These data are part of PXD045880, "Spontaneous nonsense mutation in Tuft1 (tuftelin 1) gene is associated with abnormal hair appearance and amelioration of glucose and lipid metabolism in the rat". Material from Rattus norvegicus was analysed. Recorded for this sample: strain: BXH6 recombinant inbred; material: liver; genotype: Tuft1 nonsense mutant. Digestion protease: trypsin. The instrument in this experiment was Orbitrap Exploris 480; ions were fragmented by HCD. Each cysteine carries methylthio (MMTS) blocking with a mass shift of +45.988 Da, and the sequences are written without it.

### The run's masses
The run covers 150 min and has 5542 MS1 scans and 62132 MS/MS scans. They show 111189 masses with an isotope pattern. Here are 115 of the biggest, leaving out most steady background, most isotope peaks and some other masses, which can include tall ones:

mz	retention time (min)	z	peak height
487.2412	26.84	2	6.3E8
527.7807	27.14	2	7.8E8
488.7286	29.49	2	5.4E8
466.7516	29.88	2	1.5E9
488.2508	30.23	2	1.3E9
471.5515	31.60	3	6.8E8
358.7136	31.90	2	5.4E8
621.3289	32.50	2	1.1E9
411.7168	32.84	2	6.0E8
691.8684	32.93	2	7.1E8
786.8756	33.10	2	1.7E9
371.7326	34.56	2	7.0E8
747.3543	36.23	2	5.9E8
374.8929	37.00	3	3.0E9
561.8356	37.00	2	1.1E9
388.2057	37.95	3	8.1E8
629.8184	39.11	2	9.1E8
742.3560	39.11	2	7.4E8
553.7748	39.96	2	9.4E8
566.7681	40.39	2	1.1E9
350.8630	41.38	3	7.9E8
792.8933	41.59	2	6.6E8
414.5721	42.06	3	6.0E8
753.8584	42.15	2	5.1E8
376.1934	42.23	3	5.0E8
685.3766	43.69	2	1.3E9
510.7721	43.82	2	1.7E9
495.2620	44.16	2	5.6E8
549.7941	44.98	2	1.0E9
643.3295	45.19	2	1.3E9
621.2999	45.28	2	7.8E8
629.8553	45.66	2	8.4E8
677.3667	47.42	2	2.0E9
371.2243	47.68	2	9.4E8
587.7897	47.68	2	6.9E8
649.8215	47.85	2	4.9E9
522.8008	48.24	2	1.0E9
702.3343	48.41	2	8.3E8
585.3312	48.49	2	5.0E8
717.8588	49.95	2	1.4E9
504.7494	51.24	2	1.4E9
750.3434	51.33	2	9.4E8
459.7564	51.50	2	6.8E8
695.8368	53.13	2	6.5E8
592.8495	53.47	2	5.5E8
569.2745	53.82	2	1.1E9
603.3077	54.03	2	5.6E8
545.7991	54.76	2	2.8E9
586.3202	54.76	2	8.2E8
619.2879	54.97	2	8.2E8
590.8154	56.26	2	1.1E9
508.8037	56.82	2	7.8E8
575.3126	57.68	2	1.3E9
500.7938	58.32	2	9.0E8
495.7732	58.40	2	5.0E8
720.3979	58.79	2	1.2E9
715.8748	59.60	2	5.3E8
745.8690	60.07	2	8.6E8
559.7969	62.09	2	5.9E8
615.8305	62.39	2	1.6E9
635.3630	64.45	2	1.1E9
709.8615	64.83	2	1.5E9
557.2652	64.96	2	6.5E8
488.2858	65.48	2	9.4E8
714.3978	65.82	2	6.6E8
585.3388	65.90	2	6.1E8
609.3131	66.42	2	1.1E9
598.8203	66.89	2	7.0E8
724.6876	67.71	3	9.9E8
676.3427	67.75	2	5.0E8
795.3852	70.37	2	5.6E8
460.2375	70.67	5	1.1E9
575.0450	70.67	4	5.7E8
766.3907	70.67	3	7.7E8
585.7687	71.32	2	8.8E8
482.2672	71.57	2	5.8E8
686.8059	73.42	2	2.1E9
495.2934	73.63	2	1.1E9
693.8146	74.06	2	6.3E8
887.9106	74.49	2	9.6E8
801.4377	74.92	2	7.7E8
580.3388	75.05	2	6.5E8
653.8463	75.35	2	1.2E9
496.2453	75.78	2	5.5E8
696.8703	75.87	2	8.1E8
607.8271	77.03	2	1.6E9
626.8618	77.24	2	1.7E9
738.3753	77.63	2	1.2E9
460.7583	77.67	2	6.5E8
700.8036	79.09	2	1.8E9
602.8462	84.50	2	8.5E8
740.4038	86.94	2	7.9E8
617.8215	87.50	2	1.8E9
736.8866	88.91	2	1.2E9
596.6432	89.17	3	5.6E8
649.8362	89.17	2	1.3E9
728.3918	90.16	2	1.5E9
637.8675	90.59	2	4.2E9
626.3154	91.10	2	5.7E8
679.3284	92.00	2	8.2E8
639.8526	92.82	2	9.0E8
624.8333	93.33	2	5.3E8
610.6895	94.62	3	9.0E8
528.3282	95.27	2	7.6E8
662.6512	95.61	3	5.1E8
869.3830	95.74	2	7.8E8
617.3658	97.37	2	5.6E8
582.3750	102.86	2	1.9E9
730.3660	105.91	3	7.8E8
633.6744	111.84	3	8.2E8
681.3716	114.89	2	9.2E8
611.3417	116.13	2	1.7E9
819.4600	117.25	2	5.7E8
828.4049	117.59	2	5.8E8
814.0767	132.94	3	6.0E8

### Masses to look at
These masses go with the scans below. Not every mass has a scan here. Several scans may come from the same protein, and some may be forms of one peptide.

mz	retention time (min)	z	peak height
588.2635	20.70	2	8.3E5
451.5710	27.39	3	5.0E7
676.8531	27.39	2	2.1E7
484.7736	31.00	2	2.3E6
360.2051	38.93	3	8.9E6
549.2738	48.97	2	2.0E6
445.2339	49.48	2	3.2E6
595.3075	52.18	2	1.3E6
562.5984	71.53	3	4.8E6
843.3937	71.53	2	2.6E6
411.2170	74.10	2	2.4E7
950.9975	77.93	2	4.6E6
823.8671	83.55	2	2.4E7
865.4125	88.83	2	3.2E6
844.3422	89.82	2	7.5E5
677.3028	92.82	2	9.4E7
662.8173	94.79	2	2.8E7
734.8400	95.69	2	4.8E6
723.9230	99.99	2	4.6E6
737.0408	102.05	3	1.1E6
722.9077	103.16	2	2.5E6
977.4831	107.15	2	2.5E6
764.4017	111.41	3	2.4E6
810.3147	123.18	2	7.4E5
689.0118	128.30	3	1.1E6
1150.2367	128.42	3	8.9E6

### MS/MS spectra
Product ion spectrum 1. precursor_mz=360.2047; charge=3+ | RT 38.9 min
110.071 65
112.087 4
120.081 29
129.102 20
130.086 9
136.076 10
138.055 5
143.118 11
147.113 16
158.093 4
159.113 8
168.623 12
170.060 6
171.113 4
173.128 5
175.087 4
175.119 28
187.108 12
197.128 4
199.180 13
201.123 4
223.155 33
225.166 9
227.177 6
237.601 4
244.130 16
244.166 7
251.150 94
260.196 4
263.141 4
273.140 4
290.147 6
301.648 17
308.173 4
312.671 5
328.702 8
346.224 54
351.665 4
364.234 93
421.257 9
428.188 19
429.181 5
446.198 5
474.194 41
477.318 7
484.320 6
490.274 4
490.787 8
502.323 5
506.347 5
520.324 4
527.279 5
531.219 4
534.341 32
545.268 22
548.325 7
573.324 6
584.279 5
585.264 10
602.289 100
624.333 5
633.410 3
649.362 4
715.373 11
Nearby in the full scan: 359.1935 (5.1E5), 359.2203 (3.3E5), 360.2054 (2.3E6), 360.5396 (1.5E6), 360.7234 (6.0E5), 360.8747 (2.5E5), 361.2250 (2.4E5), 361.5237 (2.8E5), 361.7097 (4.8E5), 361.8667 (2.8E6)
Sequence: none found

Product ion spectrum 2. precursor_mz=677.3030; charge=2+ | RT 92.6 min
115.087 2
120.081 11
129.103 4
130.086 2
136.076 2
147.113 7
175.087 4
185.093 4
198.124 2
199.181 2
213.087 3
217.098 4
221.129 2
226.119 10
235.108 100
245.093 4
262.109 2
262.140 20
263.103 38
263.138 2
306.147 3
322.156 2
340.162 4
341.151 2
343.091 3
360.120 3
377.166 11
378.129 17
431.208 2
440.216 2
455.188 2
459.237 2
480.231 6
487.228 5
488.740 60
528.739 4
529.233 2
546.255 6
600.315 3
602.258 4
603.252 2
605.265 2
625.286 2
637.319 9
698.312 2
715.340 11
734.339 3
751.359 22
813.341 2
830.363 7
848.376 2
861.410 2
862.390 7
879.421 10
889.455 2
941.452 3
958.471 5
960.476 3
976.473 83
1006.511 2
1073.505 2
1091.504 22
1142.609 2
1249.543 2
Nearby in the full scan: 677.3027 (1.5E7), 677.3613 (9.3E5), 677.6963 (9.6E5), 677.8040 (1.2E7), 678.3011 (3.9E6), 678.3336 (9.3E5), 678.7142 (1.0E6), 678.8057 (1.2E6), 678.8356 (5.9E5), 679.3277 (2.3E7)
Sequence: DFDPQNFLDDK [99%]
Protein: Cytochrome P450 2A1 (Cyp2a1, P11711)
Peak annotations: a2 = 235.11, y8 = 976.47, y8²⁺ = 488.74, b2 = 263.10, y9 = 1091.50, y6 = 751.36, y2 = 262.14, b3 = 378.13, y3 = 377.17, imm. F = 120.08, internal PQNFLD = 715.34, internal PQ = 226.12, y7 = 879.42, y5 = 637.32, y7-NH3 = 862.39, y1 = 147.11, y8-NH3²⁺ = 480.23, y9²⁺ = 546.26, internal PQNF = 487.23, y8-H2O = 958.47, internal PQN = 340.16, internal DP-CO = 185.09, b2-H2O = 245.09, y1-H2O = 129.10, b3-H2O = 360.12, internal DP = 213.09, internal PQNFL = 600.32, y6-NH3 = 734.34, internal DPQN = 455.19, y7-H2O²⁺ = 431.21, y1-NH3 = 130.09, y7-H2O = 861.41, y7²⁺ = 440.22, internal PQ-CO = 198.12

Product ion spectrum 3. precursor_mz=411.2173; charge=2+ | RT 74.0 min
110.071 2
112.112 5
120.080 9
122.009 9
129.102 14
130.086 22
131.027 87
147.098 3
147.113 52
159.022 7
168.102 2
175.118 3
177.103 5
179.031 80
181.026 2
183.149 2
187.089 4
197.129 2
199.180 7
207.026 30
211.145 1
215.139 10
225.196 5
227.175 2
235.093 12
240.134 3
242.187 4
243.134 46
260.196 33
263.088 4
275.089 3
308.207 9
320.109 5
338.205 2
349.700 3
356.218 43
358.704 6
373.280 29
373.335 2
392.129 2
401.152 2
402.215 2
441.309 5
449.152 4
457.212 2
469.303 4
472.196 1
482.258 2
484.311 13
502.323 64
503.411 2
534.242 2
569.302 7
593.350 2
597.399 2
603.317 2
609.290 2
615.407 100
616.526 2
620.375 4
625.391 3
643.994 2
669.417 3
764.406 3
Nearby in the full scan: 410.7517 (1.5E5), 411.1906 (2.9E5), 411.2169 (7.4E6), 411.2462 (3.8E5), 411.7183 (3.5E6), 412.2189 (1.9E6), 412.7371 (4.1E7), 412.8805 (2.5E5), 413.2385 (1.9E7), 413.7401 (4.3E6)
Sequence: GCLELIK [99%]
Protein: C-1-tetrahydrofolate synthase, cytoplasmic (Mthfd1, P27653)
Peak annotations: y5 = 615.41, a2 = 179.03, y4 = 502.32, y1 = 147.11, internal LE = 243.13, internal LEL = 356.22, y2 = 260.20, b2 = 207.03, y3 = 373.28, y1-NH3 = 130.09, y1-H2O = 129.10, y4-H2O = 484.31, internal CL-CO = 235.09, internal LE-CO = 215.14, y5²⁺ = 308.21, internal LI-CO = 199.18, b3 = 320.11, y2-H2O = 242.19, b4 = 449.15, internal CL = 263.09, internal LELI = 469.30, y6 = 764.41, internal LI = 227.18, internal CLE = 392.13, precursor-H2O²⁺ = 402.22, y5-H2O = 597.40, internal LEL-H2O = 338.21

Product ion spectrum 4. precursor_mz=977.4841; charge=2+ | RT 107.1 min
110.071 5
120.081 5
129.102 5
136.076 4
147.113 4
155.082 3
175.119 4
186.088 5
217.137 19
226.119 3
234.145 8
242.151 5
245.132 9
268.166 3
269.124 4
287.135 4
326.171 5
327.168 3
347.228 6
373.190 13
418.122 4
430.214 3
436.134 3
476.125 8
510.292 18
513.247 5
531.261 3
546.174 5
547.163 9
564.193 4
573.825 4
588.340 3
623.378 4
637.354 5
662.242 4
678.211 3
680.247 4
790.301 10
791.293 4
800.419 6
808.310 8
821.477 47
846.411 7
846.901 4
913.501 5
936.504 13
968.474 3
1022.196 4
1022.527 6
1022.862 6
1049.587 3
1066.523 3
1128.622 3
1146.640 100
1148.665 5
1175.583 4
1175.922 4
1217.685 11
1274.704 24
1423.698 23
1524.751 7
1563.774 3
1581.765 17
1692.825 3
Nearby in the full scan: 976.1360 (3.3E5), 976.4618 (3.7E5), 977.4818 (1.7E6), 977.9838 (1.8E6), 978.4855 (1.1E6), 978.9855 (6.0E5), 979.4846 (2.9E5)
Sequence: MLQGTCGAPIDPTIYLSK [99%]
Protein: Cytochrome P450 2A1 (Cyp2a1, P11711)
Peak annotations: y10 = 1146.64, y7 = 821.48, y12 = 1274.70, y13 = 1423.70, a2 = 217.14, y4 = 510.29, y15 = 1581.77, b3 = 373.19, y8 = 936.50, y11 = 1217.69, b8-H2O = 790.30, b2 = 245.13, y2 = 234.15, b8 = 808.31, y14 = 1524.75, y16-H2O²⁺ = 846.41, y3 = 347.23, internal QG = 186.09, internal LQ = 242.15, internal PID = 326.17, b5-H2O = 513.25, internal PIDPTI = 637.35, y1-H2O = 129.10, b6-H2O = 662.24, y16-NH3²⁺ = 846.90, imm. Y = 136.08, y10²⁺ = 573.83, b8-NH3 = 791.29, internal QGT = 287.14, internal QGT-H2O = 269.12, y1 = 147.11, y5 = 623.38, precursor-H2O²⁺ = 968.47, y10-H2O = 1128.62, b5 = 531.26, internal QGTC = 436.13, internal GAP = 226.12, b4 = 430.21, y15-H2O = 1563.77, y9 = 1049.59, internal PTIYL = 588.34

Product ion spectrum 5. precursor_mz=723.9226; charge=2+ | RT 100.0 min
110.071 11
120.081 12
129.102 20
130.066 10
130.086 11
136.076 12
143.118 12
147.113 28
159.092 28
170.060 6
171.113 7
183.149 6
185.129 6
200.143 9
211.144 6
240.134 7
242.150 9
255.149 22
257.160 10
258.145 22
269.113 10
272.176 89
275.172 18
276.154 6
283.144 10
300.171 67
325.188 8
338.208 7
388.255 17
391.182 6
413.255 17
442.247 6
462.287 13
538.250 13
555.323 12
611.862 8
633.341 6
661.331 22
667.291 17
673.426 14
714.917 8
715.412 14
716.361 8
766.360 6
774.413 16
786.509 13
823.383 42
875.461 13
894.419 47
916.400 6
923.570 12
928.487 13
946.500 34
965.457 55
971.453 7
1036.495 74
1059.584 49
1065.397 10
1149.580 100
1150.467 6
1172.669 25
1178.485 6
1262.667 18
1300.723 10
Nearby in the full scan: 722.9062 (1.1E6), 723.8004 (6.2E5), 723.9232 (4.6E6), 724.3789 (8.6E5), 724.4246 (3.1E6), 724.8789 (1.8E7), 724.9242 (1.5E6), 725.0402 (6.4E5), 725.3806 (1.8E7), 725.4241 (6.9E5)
Sequence: [-17.0265]-QLLGEHLTAILQK [99%]
Protein: Cullin-4A (Cul4a, B2RYJ3)
Peak annotations: b10 = 1059.58, b9 = 946.50, y1 = 147.11, b11 = 1172.67, y2-NH3 = 258.15, b6 = 661.33, y1-H2O = 129.10, y2 = 275.17, y3 = 388.26, b7 = 774.41, precursor-NH3²⁺ = 715.41, y6 = 673.43, b8 = 875.46, b9-H2O = 928.49, y8²⁺ = 462.29, y7 = 786.51, y10²⁺ = 555.32, y8 = 923.57, imm. H = 110.07, y1-NH3 = 130.09, y2-H2O = 257.16, b12 = 1300.72, precursor-H2O²⁺ = 714.92, y11²⁺ = 611.86, b3 = 338.21
Probable co-eluting peptide: WLLAAAGVEFDEK, charge 2, m/z 724.88; its peaks: y2 = 276.15, b2 = 300.17, y3 = 391.18, b3 = 413.26, y4 = 538.25, y5 = 667.29, y6 = 766.36, y7 = 823.38, y8 = 894.42, y9 = 965.46, y10 = 1036.50, y11 = 1149.58, y12 = 1262.67

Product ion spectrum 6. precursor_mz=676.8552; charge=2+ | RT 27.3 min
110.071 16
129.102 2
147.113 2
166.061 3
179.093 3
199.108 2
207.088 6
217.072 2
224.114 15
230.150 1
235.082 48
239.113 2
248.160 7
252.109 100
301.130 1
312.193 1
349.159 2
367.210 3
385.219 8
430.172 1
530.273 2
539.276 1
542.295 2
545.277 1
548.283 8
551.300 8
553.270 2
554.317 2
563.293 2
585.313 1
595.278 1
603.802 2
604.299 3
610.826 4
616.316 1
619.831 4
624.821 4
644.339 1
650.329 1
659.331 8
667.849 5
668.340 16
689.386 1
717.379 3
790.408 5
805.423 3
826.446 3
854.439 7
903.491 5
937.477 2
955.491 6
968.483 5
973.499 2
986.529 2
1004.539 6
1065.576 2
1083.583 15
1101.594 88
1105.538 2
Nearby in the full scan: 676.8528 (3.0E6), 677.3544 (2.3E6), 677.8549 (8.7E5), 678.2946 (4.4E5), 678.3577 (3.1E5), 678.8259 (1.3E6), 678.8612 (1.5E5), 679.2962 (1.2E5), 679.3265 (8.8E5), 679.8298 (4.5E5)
Sequence: NHPTLIEYHTK [99%]
Protein: Apolipoprotein A-I (Apoa1, P04639)
Peak annotations: b2 = 252.11, y9 = 1101.59, b2-NH3 = 235.08, imm. H = 110.07, precursor-NH3²⁺ = 668.34, a2 = 224.11, y9-H2O = 1083.58, y4 = 548.28, y3 = 385.22, y9²⁺ = 551.30, y2 = 248.16, y8 = 1004.54, precursor-H2O²⁺ = 667.85, y6 = 790.41, y7 = 903.49, b8 = 968.48, y10²⁺ = 619.83, y10-H2O²⁺ = 610.83, internal PTLIEY = 717.38, b7 = 805.42, y3-H2O = 367.21, b10²⁺+i = 604.30, y1-H2O = 129.10, b9²⁺ = 553.27, b10²⁺ = 603.80, y1 = 147.11, internal PTLIE = 554.32, y8-H2O = 986.53, b3 = 349.16, b9 = 1105.54, y9-H2O²⁺ = 542.30, y4-H2O = 530.27, internal HT = 239.11, b5 = 563.29, internal PT = 199.11, internal YH = 301.13, internal PTL = 312.19, internal EYH = 430.17, y2-H2O = 230.15

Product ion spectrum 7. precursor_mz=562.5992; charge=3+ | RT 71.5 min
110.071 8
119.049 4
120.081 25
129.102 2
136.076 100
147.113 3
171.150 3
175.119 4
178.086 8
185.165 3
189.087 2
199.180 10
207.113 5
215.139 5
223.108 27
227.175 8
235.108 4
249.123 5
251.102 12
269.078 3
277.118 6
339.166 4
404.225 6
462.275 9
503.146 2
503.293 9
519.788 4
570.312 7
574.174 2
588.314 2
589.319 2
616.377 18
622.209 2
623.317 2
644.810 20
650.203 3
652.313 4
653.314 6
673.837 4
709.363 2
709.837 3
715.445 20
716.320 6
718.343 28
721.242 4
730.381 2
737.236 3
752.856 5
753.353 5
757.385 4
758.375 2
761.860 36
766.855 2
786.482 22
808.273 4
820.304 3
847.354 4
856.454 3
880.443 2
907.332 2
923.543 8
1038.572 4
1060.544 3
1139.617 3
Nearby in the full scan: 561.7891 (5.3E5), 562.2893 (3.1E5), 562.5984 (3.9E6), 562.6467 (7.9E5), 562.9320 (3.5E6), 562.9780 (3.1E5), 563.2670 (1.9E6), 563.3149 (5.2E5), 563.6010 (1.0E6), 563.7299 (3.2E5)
Sequence: YSFCTDHAVLVQTR [99%]
Protein: Fibronectin (Fn1, P04937)
Peak annotations: imm. Y = 136.08, y13²⁺ = 761.86, y12²⁺ = 718.34, a2 = 223.11, imm. F = 120.08, y7 = 786.48, y11²⁺ = 644.81, y6 = 715.45, y5 = 616.38, b2 = 251.10, y8²⁺ = 462.28, y4 = 503.29, imm. H = 110.07, y8 = 923.54, y10²⁺ = 570.31, y3 = 404.23, internal SF-CO = 207.11, y13-NH3²⁺ = 753.35, y13-H2O²⁺ = 752.86, y1 = 175.12, y9 = 1038.57, y9²⁺ = 519.79, internal SF = 235.11, y10 = 1139.62, y12-NH3²⁺ = 709.84

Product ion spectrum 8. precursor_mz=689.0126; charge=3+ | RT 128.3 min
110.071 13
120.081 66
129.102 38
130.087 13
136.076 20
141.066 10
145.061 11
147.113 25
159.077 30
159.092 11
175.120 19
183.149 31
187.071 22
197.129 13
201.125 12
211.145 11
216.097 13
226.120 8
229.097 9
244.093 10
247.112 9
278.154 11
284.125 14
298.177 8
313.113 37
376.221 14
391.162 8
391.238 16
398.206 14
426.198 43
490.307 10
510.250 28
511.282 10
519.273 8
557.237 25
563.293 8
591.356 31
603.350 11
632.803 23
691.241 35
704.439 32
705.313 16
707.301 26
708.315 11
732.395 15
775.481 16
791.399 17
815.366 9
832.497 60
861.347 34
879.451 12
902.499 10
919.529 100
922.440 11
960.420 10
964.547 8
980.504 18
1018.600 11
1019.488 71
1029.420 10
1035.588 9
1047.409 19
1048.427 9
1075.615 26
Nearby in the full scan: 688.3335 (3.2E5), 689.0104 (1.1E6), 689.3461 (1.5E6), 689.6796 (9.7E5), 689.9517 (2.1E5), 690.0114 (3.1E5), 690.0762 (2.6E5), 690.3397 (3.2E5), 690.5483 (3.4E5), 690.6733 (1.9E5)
Sequence: GEPISCEDLGVSGALTVLMK [90%]
Protein: C-1-tetrahydrofolate synthase, cytoplasmic (Mthfd1, P27653)
Peak annotations: y9 = 919.53, y8 = 832.50, y1-H2O = 129.10, internal PISCED = 691.24, y6 = 704.44, y5 = 591.36, a2 = 159.08, y11 = 1075.62, y1 = 147.11, b2 = 187.07, b10 = 1047.41, y15²⁺ = 791.40, y7 = 775.48, y3 = 391.24, b3 = 284.13, y1-NH3 = 130.09, internal SGA = 216.10, y10 = 1018.60, y2 = 278.15, y4 = 490.31, y9-NH3 = 902.50, internal PIS = 298.18

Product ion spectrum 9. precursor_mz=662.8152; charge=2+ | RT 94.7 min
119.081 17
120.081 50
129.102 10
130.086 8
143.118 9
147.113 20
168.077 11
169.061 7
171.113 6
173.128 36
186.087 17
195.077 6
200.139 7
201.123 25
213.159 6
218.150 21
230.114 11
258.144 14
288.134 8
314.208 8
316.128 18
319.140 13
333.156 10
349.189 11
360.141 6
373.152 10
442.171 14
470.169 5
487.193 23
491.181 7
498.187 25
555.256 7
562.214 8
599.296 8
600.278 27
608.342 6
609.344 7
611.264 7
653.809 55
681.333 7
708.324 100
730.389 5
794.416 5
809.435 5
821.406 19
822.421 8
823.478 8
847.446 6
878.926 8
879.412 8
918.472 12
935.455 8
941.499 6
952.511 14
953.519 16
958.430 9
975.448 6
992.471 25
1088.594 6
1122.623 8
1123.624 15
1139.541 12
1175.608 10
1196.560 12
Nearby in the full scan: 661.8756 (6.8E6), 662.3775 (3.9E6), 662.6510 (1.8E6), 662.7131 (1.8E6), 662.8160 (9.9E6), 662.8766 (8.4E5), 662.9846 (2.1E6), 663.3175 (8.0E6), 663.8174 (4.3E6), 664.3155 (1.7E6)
Sequence: QGFGNLPICMAK [99%]
Protein: C-1-tetrahydrofolate synthase, cytoplasmic (Mthfd1, P27653)
Peak annotations: y6 = 708.32, precursor-H2O²⁺ = 653.81, imm. F = 120.08, b6-NH3 = 600.28, y4 = 498.19, y2-NH3 = 201.12, y9 = 992.47, b5-NH3 = 487.19, y2 = 218.15, y1 = 147.11, y7 = 821.41, b3-NH3 = 316.13, b2 = 186.09, internal FGN = 319.14, y10 = 1139.54, y11 = 1196.56, b2-H2O = 168.08, y3 = 349.19, b3 = 333.16, b4-NH3 = 373.15, y1-H2O = 129.10, b9-H2O = 958.43, y1-NH3 = 130.09, internal PICMA = 562.21, y8 = 935.46, b6-H2O = 599.30, internal PICM = 491.18, b2-NH3 = 169.06, y2-H2O = 200.14, internal PIC = 360.14, y9-NH3 = 975.45, b8-H2O = 809.44

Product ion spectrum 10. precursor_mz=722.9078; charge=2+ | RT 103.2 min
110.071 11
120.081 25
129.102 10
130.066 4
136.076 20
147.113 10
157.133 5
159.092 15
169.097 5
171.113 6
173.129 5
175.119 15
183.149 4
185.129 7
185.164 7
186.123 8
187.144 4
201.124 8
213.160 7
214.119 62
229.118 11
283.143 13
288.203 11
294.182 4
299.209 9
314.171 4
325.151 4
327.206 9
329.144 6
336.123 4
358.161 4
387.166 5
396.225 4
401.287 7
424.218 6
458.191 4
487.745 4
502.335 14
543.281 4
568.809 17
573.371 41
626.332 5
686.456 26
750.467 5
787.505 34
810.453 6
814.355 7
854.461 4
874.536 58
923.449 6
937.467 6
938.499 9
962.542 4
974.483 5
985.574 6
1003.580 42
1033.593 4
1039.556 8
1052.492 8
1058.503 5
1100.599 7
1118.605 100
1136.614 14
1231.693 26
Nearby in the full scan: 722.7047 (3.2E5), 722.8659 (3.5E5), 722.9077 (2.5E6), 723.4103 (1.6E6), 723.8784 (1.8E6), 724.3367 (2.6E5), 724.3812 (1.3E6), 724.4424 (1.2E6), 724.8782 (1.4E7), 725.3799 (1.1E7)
Sequence: GGVLDESTIATILR [99%]
Protein: Serine/threonine-protein kinase OSR1 (Oxsr1, A0A8I5ZNK2)
Peak annotations: y10 = 1118.61, b3 = 214.12, y8 = 874.54, y9 = 1003.58, y5 = 573.37, y7 = 787.51, y6 = 686.46, y11 = 1231.69, y1 = 175.12, y4 = 502.34, y2 = 288.20, internal LD = 229.12, b4 = 327.21, a4 = 299.21, internal LD-CO = 201.12, a3 = 186.12, internal VL-CO = 185.16, internal IA = 185.13, y3 = 401.29, internal VL = 213.16, y10-H2O = 1100.60, b5-H2O = 424.22, y9-H2O = 985.57, internal IA-CO = 157.13, internal LDE = 358.16

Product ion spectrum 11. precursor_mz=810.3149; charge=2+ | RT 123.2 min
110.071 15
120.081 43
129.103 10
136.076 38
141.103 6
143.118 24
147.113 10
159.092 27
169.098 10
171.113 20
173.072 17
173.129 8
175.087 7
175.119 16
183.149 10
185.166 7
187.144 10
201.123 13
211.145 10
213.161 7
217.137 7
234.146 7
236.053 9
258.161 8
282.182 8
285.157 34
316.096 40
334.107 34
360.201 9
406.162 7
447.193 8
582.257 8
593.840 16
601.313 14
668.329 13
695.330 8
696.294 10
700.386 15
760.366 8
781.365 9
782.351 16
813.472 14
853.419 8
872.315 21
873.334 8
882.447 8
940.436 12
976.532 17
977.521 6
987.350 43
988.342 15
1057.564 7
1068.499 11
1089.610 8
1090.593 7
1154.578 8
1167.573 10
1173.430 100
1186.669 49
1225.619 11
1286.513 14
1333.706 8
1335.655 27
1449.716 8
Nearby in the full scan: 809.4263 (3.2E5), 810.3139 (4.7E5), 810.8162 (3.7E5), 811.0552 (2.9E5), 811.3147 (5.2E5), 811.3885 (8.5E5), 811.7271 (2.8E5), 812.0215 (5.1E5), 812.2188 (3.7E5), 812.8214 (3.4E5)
Sequence: DSMIWDCTCIGAGR [90%]
Protein: Fibronectin (Fn1, P04937)
Peak annotations: y10 = 1173.43, y9 = 987.35, b3-H2O = 316.10, b3 = 334.11, imm. W = 159.09, y1 = 175.12, y11 = 1286.51, y4 = 360.20, b4 = 447.19

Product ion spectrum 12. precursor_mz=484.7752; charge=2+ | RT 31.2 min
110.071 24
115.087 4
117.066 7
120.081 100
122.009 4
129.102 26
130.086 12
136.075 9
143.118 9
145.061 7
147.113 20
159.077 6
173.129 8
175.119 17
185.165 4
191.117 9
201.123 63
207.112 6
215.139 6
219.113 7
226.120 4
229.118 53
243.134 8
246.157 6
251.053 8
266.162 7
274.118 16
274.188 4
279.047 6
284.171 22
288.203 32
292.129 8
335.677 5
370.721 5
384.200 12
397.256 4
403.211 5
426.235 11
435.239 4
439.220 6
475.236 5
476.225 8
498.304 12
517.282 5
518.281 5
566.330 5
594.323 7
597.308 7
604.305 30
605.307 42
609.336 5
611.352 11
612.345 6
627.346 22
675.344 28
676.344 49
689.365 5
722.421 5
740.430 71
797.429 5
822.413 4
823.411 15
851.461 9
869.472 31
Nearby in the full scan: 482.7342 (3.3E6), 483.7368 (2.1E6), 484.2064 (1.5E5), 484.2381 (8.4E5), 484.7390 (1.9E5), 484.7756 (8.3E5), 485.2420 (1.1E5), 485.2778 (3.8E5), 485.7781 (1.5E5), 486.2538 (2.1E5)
Sequence: VELETLHK [99%]
Protein: DnaJ homolog subfamily C member 1 (Dnajc1, F1LVX1)
Peak annotations: y6 = 740.43, a2 = 201.12, b2 = 229.12, y7 = 869.47, y1-H2O = 129.10, imm. H = 110.07, y5 = 627.35, y2 = 284.17, y1 = 147.11, y4 = 498.30, y1-NH3 = 130.09, y7-H2O²⁺ = 426.24, y7-H2O = 851.46, y2-H2O = 266.16, y6²⁺ = 370.72, y6-H2O = 722.42, y5-H2O = 609.34, y3 = 397.26, y7²⁺ = 435.24

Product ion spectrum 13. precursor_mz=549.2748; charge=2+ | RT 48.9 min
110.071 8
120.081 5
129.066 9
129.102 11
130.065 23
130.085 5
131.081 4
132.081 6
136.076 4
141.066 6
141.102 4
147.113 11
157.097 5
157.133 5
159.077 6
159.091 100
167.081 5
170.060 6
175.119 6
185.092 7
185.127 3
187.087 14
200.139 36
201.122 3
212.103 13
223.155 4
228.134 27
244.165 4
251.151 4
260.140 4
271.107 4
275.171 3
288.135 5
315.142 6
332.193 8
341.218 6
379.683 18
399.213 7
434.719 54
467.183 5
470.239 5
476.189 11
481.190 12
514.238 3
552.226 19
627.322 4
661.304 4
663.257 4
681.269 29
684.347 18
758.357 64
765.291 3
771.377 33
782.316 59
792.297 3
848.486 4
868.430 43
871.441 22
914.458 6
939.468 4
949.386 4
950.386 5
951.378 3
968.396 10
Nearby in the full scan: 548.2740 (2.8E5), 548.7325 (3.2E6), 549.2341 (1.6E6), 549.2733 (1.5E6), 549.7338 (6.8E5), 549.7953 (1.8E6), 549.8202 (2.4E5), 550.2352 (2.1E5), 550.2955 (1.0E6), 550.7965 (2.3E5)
Sequence: ASAPSGSFFAR [99%]
Protein: Similar to growth arrest-specific protein 2-mouse (Predicted), isoform CRA_b (Gas2, A6JBH5)
Peak annotations: y8²⁺ = 434.72, y8 = 868.43, y7 = 771.38, y6 = 684.35, b3-H2O = 212.10, y1 = 175.12, b2-H2O = 141.07, b2 = 159.08, y9²⁺ = 470.24, imm. F = 120.08, a2 = 131.08, y9 = 939.47, y5 = 627.32

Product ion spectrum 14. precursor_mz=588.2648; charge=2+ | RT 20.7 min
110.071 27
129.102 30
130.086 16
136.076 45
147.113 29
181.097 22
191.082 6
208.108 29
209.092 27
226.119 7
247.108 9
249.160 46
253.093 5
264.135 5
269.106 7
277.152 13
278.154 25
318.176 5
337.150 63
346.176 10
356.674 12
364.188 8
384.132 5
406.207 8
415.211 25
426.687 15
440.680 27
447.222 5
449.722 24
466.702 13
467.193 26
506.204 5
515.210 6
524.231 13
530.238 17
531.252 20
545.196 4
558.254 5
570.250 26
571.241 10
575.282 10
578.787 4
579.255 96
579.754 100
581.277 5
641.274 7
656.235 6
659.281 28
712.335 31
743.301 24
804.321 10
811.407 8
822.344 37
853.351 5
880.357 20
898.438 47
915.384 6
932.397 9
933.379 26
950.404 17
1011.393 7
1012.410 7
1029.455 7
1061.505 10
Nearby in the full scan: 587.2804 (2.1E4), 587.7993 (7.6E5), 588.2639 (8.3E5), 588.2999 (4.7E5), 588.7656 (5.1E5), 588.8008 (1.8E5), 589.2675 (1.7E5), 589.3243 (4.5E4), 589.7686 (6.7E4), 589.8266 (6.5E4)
Sequence: QPQYEDHMK [99%]
Protein: Cytochrome P450 2A1 (Cyp2a1, P11711) (or a close relative)
Peak annotations: precursor-H2O²⁺+i = 579.75, precursor-H2O²⁺ = 579.26, b3-NH3 = 337.15, imm. Y = 136.08, y6 = 822.34, y1-H2O = 129.10, y1 = 147.11, b2-H2O = 208.11, y5 = 659.28, imm. H = 110.07, b2-NH3 = 209.09, b7-H2O²⁺ = 440.68, y7-NH3²⁺ = 467.19, y7-NH3 = 933.38, y3 = 415.21, y2 = 278.15, b6-H2O = 743.30, b7-H2O = 880.36, y4 = 530.24, y7 = 950.40, y1-NH3 = 130.09, y8²⁺ = 524.23, y7-H2O²⁺ = 466.70, y7-H2O = 932.40, y5-H2O = 641.27, internal HM = 269.11, b2 = 226.12, b8-H2O = 1011.39, b8²⁺ = 515.21, internal DH = 253.09, b8-H2O²⁺ = 506.20, internal DHM = 384.13, internal YEDH = 545.20
Probable co-eluting peptide: LYSVHQEGNK, charge 2, m/z 587.80; its peaks: b2 = 277.15, y3 = 318.18, b3 = 364.19, y4 = 447.22, y5 = 575.28, y6 = 712.34, y7 = 811.41, y8 = 898.44, y9 = 1061.51

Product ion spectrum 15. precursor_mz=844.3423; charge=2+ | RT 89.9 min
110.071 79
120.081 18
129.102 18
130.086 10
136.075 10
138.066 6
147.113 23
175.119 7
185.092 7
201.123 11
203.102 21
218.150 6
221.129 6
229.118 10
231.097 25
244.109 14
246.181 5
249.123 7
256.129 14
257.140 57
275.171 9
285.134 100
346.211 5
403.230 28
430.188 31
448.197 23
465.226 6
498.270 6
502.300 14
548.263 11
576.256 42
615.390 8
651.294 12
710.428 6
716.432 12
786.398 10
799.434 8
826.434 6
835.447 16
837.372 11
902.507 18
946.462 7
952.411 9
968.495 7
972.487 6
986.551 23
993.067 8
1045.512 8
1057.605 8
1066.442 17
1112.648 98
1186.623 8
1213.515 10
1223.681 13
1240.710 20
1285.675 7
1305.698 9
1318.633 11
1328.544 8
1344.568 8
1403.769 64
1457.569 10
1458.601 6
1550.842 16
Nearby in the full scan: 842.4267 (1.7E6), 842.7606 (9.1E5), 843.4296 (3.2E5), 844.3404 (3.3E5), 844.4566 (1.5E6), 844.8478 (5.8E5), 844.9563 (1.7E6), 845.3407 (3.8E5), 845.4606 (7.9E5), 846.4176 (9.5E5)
Sequence: TEEDFNDWCQQVK [99%]
Protein: Cysteine protease ATG4B (Atg4b, A0A0G2QC33)
Peak annotations: b2 = 231.10, y1 = 147.11, a2 = 203.10, y1-H2O = 129.10, imm. F = 120.08, y8 = 1066.44, y4 = 502.30, y5 = 651.29, y6 = 837.37, y1-NH3 = 130.09, y11 = 1457.57, y9 = 1213.52, y7 = 952.41, y10 = 1328.54, y2 = 246.18
Probable co-eluting peptide: HFYQPIWTLVGAGAK, charge 2, m/z 844.46; its peaks: y2 = 218.15, y3 = 275.17, b2 = 285.13, y4 = 346.21, y5 = 403.23, b3 = 448.20, b4 = 576.26, y8 = 716.43, b6 = 786.40, y9 = 902.51, y11 = 1112.65, y12 = 1240.71, b10 = 1285.68, y13 = 1403.77, y14 = 1550.84

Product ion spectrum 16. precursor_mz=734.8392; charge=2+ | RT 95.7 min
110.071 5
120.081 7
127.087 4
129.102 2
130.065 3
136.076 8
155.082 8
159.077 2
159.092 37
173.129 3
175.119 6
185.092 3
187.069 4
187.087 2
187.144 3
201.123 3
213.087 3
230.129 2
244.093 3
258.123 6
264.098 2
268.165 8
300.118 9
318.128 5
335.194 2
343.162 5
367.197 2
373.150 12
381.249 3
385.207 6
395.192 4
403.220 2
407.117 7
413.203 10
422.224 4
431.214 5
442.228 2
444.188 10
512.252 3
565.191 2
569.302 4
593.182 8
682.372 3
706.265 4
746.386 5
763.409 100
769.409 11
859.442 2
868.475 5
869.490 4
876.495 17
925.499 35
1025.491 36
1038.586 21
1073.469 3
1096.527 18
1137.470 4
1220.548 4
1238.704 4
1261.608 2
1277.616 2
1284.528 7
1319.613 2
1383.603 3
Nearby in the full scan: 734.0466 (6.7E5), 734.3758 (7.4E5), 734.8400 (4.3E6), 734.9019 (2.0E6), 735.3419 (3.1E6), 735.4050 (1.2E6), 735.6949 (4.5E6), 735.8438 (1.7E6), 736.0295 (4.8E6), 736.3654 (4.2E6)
Sequence: GEWACIPYSQLR [99%]
Protein: Fibronectin (Fn1, P04937) (or a close relative)
Peak annotations: y6 = 763.41, imm. W = 159.09, y8 = 1025.49, y9 = 1096.53, y7 = 876.50, b3 = 373.15, b4 = 444.19, b5 = 593.18, imm. Y = 136.08, internal WAC = 407.12, y1 = 175.12, internal WA = 258.12, y6-NH3 = 746.39, b2 = 187.07, b6 = 706.27, internal WA-CO = 230.13, a2 = 159.08, a5 = 565.19

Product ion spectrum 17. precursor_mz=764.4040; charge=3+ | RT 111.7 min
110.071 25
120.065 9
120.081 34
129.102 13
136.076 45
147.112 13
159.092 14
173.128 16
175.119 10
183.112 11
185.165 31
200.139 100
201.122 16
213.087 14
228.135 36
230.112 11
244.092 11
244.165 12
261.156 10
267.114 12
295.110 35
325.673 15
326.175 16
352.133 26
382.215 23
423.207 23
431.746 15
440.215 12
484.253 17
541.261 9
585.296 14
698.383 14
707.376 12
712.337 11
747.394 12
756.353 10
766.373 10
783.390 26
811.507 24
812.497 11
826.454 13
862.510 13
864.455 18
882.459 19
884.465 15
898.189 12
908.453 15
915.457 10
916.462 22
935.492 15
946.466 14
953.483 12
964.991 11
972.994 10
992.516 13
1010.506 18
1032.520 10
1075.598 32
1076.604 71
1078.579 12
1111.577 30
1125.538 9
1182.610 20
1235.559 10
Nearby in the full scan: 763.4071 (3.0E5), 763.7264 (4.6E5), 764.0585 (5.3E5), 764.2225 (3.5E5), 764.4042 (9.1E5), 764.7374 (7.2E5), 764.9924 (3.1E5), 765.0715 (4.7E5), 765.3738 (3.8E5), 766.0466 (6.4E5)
Sequence: NLPDINTLEVAGDIQLTHVQT [99%]
Protein: Galectin-9 (Lgals9, P97840)
Peak annotations: a2 = 200.14, b2 = 228.14, y10 = 1111.58, imm. H = 110.07, y11 = 1182.61, b8-NH3 = 864.46, b9 = 1010.51, y4 = 484.25, y5 = 585.30, y6 = 698.38, y7 = 826.45, b9-H2O = 992.52, b4 = 440.22, y2-H2O = 230.11, internal AGD = 244.09, b18²⁺ = 972.99, y19²⁺ = 1032.52, y1 = 120.07, internal PDINT = 541.26

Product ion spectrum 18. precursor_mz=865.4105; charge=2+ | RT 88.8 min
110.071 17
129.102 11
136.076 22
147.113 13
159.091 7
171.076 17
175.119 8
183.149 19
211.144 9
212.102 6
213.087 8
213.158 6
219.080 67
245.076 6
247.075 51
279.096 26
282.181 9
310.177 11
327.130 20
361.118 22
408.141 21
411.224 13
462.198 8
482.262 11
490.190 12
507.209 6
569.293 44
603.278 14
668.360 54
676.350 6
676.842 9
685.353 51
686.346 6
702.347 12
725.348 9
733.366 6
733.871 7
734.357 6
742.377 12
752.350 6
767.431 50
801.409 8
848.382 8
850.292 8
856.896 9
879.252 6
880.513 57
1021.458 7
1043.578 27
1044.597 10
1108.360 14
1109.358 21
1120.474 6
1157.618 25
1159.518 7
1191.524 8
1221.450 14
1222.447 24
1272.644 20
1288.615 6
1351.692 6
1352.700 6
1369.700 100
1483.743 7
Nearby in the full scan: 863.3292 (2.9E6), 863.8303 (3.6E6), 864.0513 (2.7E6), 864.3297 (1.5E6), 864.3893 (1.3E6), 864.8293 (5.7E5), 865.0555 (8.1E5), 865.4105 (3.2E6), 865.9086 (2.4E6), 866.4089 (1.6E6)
Sequence: DMNPDNYLVVSATYK [99%]
Protein: Similar to growth arrest-specific protein 2-mouse (Predicted), isoform CRA_b (Gas2, A6JBH5)
Peak annotations: y12 = 1369.70, a2 = 219.08, y8 = 880.51, y6 = 668.36, b2 = 247.08, y12²⁺ = 685.35, y7 = 767.43, y5 = 569.29, y9 = 1043.58, y10 = 1157.62, imm. Y = 136.08, b3 = 361.12, y11 = 1272.64, internal NPD = 327.13, internal PDNYL = 603.28, y1 = 147.11, y3 = 411.22, internal PDNY = 490.19, y13²⁺ = 742.38, internal PDNYLV = 702.35, y2 = 310.18, y1-H2O = 129.10, y4 = 482.26, precursor-NH3²⁺ = 856.90, y12-NH3²⁺ = 676.84, internal PD = 213.09, y13-H2O²⁺+i = 733.87, y13 = 1483.74, y12-H2O+i = 1352.70, y12-H2O = 1351.69, internal LV = 213.16, y12-H2O²⁺ = 676.35, internal NP = 212.10, y13-H2O²⁺ = 733.37

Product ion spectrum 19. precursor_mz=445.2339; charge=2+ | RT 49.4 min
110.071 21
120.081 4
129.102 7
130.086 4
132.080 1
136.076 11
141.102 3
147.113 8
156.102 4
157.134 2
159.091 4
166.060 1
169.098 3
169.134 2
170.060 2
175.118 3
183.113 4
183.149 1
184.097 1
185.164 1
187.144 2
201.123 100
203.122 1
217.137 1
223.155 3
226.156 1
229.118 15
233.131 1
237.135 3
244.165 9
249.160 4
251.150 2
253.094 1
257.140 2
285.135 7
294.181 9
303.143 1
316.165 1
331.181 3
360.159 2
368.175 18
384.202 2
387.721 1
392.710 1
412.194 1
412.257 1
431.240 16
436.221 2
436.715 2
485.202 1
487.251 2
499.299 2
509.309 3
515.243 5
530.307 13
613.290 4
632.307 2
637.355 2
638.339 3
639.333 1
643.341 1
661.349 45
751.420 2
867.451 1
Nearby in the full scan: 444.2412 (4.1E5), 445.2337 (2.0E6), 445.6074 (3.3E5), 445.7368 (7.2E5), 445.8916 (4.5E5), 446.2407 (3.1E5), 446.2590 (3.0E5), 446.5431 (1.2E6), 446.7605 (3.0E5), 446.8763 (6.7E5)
Sequence: DIMVHFK [99%]
Protein: Cullin-4A (Cul4a, B2RYJ3)
Peak annotations: a2 = 201.12, y5 = 661.35, imm. H = 110.07, internal MVH = 368.18, y3 = 431.24, b2 = 229.12, y4 = 530.31, y2 = 294.18, y1 = 147.11, y1-H2O = 129.10, internal HF = 285.14, internal MVHF = 515.24, imm. F = 120.08, y1-NH3 = 130.09, internal VH = 237.14, y5²⁺ = 331.18, internal VHF = 384.20, b3 = 360.16, internal HF-CO = 257.14, y6²⁺ = 387.72

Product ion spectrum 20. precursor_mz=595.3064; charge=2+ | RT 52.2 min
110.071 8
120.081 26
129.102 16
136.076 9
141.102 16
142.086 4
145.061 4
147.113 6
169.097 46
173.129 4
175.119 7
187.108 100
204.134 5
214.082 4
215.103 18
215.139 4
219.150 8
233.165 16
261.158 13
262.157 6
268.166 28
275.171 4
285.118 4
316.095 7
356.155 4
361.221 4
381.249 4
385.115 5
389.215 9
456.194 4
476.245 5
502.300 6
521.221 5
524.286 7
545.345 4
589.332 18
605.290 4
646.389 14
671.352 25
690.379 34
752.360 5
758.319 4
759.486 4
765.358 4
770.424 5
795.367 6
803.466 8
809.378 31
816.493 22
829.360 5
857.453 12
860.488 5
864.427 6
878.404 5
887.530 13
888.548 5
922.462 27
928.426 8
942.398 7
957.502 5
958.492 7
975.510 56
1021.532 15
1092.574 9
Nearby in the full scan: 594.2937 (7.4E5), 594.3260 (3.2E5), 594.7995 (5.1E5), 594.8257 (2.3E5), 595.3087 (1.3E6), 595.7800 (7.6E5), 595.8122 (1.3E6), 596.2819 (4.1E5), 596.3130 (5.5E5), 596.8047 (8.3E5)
Sequence: DVDGLTSINAGK [99%]
Protein: C-1-tetrahydrofolate synthase, cytoplasmic (Mthfd1, P27653)
Peak annotations: a2 = 187.11, y10 = 975.51, y7 = 690.38, y6 = 589.33, b2 = 215.10, y1-H2O = 129.10, y4 = 389.22, y8 = 803.47, y10-NH3 = 958.49, y1 = 147.11, y5 = 502.30, y10-H2O = 957.50, y2 = 204.13, y9 = 860.49, y3 = 275.17
Probable co-eluting peptide: PAVLGFEGSANK, charge 2, m/z 595.31; its peaks: b2 = 169.10, y2 = 261.16, b3 = 268.17, b4 = 381.25, y5 = 476.25, y6 = 605.29, y7 = 752.36, y8 = 809.38, y9 = 922.46, y10 = 1021.53, y11 = 1092.57

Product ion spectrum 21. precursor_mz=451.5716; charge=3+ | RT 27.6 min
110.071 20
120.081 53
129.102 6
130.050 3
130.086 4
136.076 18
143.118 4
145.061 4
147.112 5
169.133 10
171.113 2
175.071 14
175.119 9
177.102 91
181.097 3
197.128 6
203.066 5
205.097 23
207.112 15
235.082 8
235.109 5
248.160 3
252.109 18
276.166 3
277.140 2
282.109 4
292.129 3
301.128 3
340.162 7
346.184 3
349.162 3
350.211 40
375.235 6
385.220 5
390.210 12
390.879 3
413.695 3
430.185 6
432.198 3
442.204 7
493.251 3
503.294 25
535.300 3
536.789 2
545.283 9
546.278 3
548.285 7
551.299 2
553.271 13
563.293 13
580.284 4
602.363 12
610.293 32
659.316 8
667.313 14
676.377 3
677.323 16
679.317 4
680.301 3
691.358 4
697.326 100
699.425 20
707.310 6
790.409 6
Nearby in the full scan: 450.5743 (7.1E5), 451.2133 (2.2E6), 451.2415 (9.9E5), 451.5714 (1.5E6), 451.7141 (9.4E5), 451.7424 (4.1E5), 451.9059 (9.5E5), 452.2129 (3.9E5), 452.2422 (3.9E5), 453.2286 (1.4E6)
Same neutral mass as scan 6, at another charge and at about the same time. The peaks in common include that scan's b5, b9²⁺, y1, y2, y3, y4, y6 and y9²⁺.
Sequence: NHPTLIEYHTK [99%]
Protein: Apolipoprotein A-I (Apoa1, P04639)
Peak annotations: imm. H = 110.07, imm. Y = 136.08, b2 = 252.11, y5 = 677.32, b9²⁺ = 553.27, b5 = 563.29, b5-H2O = 545.28, b2-NH3 = 235.08, y5-H2O = 659.32, y4 = 548.29, y6 = 790.41, y1-H2O = 129.10, y3 = 385.22, y1 = 147.11, y1-NH3 = 130.09, y2 = 248.16, b4-H2O = 432.20, b3 = 349.16, a5 = 535.30, b6 = 676.38, y9²⁺ = 551.30

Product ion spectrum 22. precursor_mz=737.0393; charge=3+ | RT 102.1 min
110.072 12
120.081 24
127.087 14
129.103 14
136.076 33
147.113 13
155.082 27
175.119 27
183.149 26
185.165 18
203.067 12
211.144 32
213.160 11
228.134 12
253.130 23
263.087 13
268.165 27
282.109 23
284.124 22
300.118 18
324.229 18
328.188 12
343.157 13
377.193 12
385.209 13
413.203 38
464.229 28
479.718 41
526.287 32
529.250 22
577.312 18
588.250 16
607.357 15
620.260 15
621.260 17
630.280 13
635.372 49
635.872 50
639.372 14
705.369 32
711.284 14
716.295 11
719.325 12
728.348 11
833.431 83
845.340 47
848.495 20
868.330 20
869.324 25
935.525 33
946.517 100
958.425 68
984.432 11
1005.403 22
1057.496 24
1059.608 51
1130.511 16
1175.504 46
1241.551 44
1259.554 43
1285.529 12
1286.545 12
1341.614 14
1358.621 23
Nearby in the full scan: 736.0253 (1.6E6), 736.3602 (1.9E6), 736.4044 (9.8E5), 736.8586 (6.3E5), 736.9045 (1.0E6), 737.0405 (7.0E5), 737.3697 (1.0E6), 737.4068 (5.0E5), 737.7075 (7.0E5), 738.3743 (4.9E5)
Sequence: KGEPISCEDLGVSGALTVLM[+15.9949]K [90%]
Protein: C-1-tetrahydrofolate synthase, cytoplasmic (Mthfd1, P27653)
Peak annotations: b11 = 1175.50, y9 = 935.53, b9 = 1005.40, y8 = 848.50, b11²⁺ = 588.25, y5 = 607.36, y1-H2O = 129.10, y1 = 147.11
Probable co-eluting peptide: DSPLLLQQISAMR, charge 2, m/z 736.40; its peaks: y1 = 175.12, b2 = 203.07, b3 = 300.12, b4 = 413.20, y4 = 464.23, b5 = 526.29, y5 = 577.31, b6 = 639.37, y6 = 705.37, y7 = 833.43, y8 = 946.52

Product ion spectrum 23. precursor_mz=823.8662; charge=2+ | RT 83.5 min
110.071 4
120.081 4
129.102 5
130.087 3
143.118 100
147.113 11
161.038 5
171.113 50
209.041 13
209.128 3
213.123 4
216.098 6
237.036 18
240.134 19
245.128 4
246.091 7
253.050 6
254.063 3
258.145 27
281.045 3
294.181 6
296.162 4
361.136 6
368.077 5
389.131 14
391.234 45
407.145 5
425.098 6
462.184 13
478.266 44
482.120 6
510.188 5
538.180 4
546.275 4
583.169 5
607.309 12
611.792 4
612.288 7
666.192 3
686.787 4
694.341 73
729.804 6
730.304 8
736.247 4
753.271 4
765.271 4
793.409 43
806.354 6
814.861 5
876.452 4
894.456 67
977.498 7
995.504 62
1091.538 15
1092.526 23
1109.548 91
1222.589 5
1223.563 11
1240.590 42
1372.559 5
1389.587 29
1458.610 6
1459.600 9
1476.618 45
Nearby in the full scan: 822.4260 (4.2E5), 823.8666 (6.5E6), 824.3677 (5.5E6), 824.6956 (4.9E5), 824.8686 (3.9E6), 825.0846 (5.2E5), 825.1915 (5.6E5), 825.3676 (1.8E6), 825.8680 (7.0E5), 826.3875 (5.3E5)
Sequence: GISCMNTTVSESPFK [99%]
Protein: inorganic diphosphatase (Ppa1, Q499R7)
Peak annotations: a2 = 143.12, y10 = 1109.55, y6 = 694.34, y8 = 894.46, y9 = 995.50, b2 = 171.11, y13 = 1476.62, y3 = 391.23, y4 = 478.27, y7 = 793.41, y11 = 1240.59, y12 = 1389.59, b3 = 258.15, y10-NH3 = 1092.53, b3-H2O = 240.13, internal SC = 237.04, y10-H2O = 1091.54, b4-H2O = 389.13, internal SC-CO = 209.04, y5 = 607.31, y11-NH3 = 1223.56, y1 = 147.11, y13-NH3 = 1459.60, y13-NH3²⁺ = 730.30, y11-NH3²⁺ = 612.29, y9-H2O = 977.50, internal MN = 246.09, y13-H2O = 1458.61, y2 = 294.18, internal CM-CO = 253.05, y13-H2O²⁺ = 729.80, internal NT = 216.10, internal SCMN = 482.12, precursor-H2O²⁺ = 814.86, a5 = 510.19, y1-H2O = 129.10, internal SCM = 368.08, y12-NH3 = 1372.56, b4 = 407.15, b7-NH3 = 736.25, y11-H2O²⁺ = 611.79, internal PF = 245.13, b7 = 753.27, y10-H2O²⁺ = 546.28, y8-H2O = 876.45, y12-NH3²⁺ = 686.79, b5 = 538.18, imm. F = 120.08, internal CM = 281.05, y1-NH3 = 130.09

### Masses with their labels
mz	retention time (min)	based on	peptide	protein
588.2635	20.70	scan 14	QPQYEDHMK	Cyp2a1 (or a close relative)
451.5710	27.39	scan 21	NHPTLIEYHTK	Apoa1
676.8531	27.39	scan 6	NHPTLIEYHTK	Apoa1
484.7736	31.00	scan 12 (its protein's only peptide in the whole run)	VELETLHK	Dnajc1 (rests on one peptide)
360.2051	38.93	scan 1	unknown	-
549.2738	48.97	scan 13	ASAPSGSFFAR	Gas2
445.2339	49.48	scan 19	DIMVHFK	Cul4a
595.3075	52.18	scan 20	DVDGLTSINAGK	Mthfd1
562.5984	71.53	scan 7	YSFCTDHAVLVQTR	Fn1
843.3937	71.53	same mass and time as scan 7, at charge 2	YSFCTDHAVLVQTR	Fn1
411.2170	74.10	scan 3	GCLELIK	Mthfd1
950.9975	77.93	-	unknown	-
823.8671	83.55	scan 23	GISCMNTTVSESPFK	Ppa1
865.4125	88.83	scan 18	DMNPDNYLVVSATYK	Gas2
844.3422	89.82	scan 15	TEEDFNDWCQQVK	Atg4b
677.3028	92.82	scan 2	DFDPQNFLDDK	Cyp2a1
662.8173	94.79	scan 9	QGFGNLPICMAK	Mthfd1
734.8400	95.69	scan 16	GEWACIPYSQLR	Fn1 (or a close relative)
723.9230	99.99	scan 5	[-17.0265]-QLLGEHLTAILQK	Cul4a
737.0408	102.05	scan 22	KGEPISCEDLGVSGALTVLM[+15.9949]K	Mthfd1
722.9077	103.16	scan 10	GGVLDESTIATILR	Oxsr1
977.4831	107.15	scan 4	MLQGTCGAPIDPTIYLSK	Cyp2a1
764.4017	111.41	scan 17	NLPDINTLEVAGDIQLTHVQT	Lgals9
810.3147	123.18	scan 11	DSMIWDCTCIGAGR	Fn1
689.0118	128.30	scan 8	GEPISCEDLGVSGALTVLMK	Mthfd1
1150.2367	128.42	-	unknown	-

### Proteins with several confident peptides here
- Scans 2, 4 and 14: 3 peptides of Cytochrome P450 2A1 (Cyp2a1, P11711). These scans cover residues 158-175, 338-346 and 408-418 of its 492 residues. 1 of the peptides could also come from a close relative.
- Scans 3, 8, 9, 20 and 22: 5 peptides of C-1-tetrahydrofolate synthase, cytoplasmic (Mthfd1, P27653). These scans cover residues 123-134, 151-157, 596-616 and 855-866 of its 935 residues.
- Scans 5 and 19: 2 peptides of Cullin-4A (Cul4a, B2RYJ3). These scans cover residues 293-305 and 503-509 of its 759 residues.
- Scans 7, 11 and 16: 3 peptides of Fibronectin (Fn1, P04937). These scans cover residues 118-131, 398-411 and 504-515 of its 2477 residues. 1 of the peptides could also come from a close relative.
- Scans 13 and 18: 2 peptides of Similar to growth arrest-specific protein 2-mouse (Predicted), isoform CRA_b (Gas2, A6JBH5). These scans cover residues 101-111 and 294-308 of its 314 residues.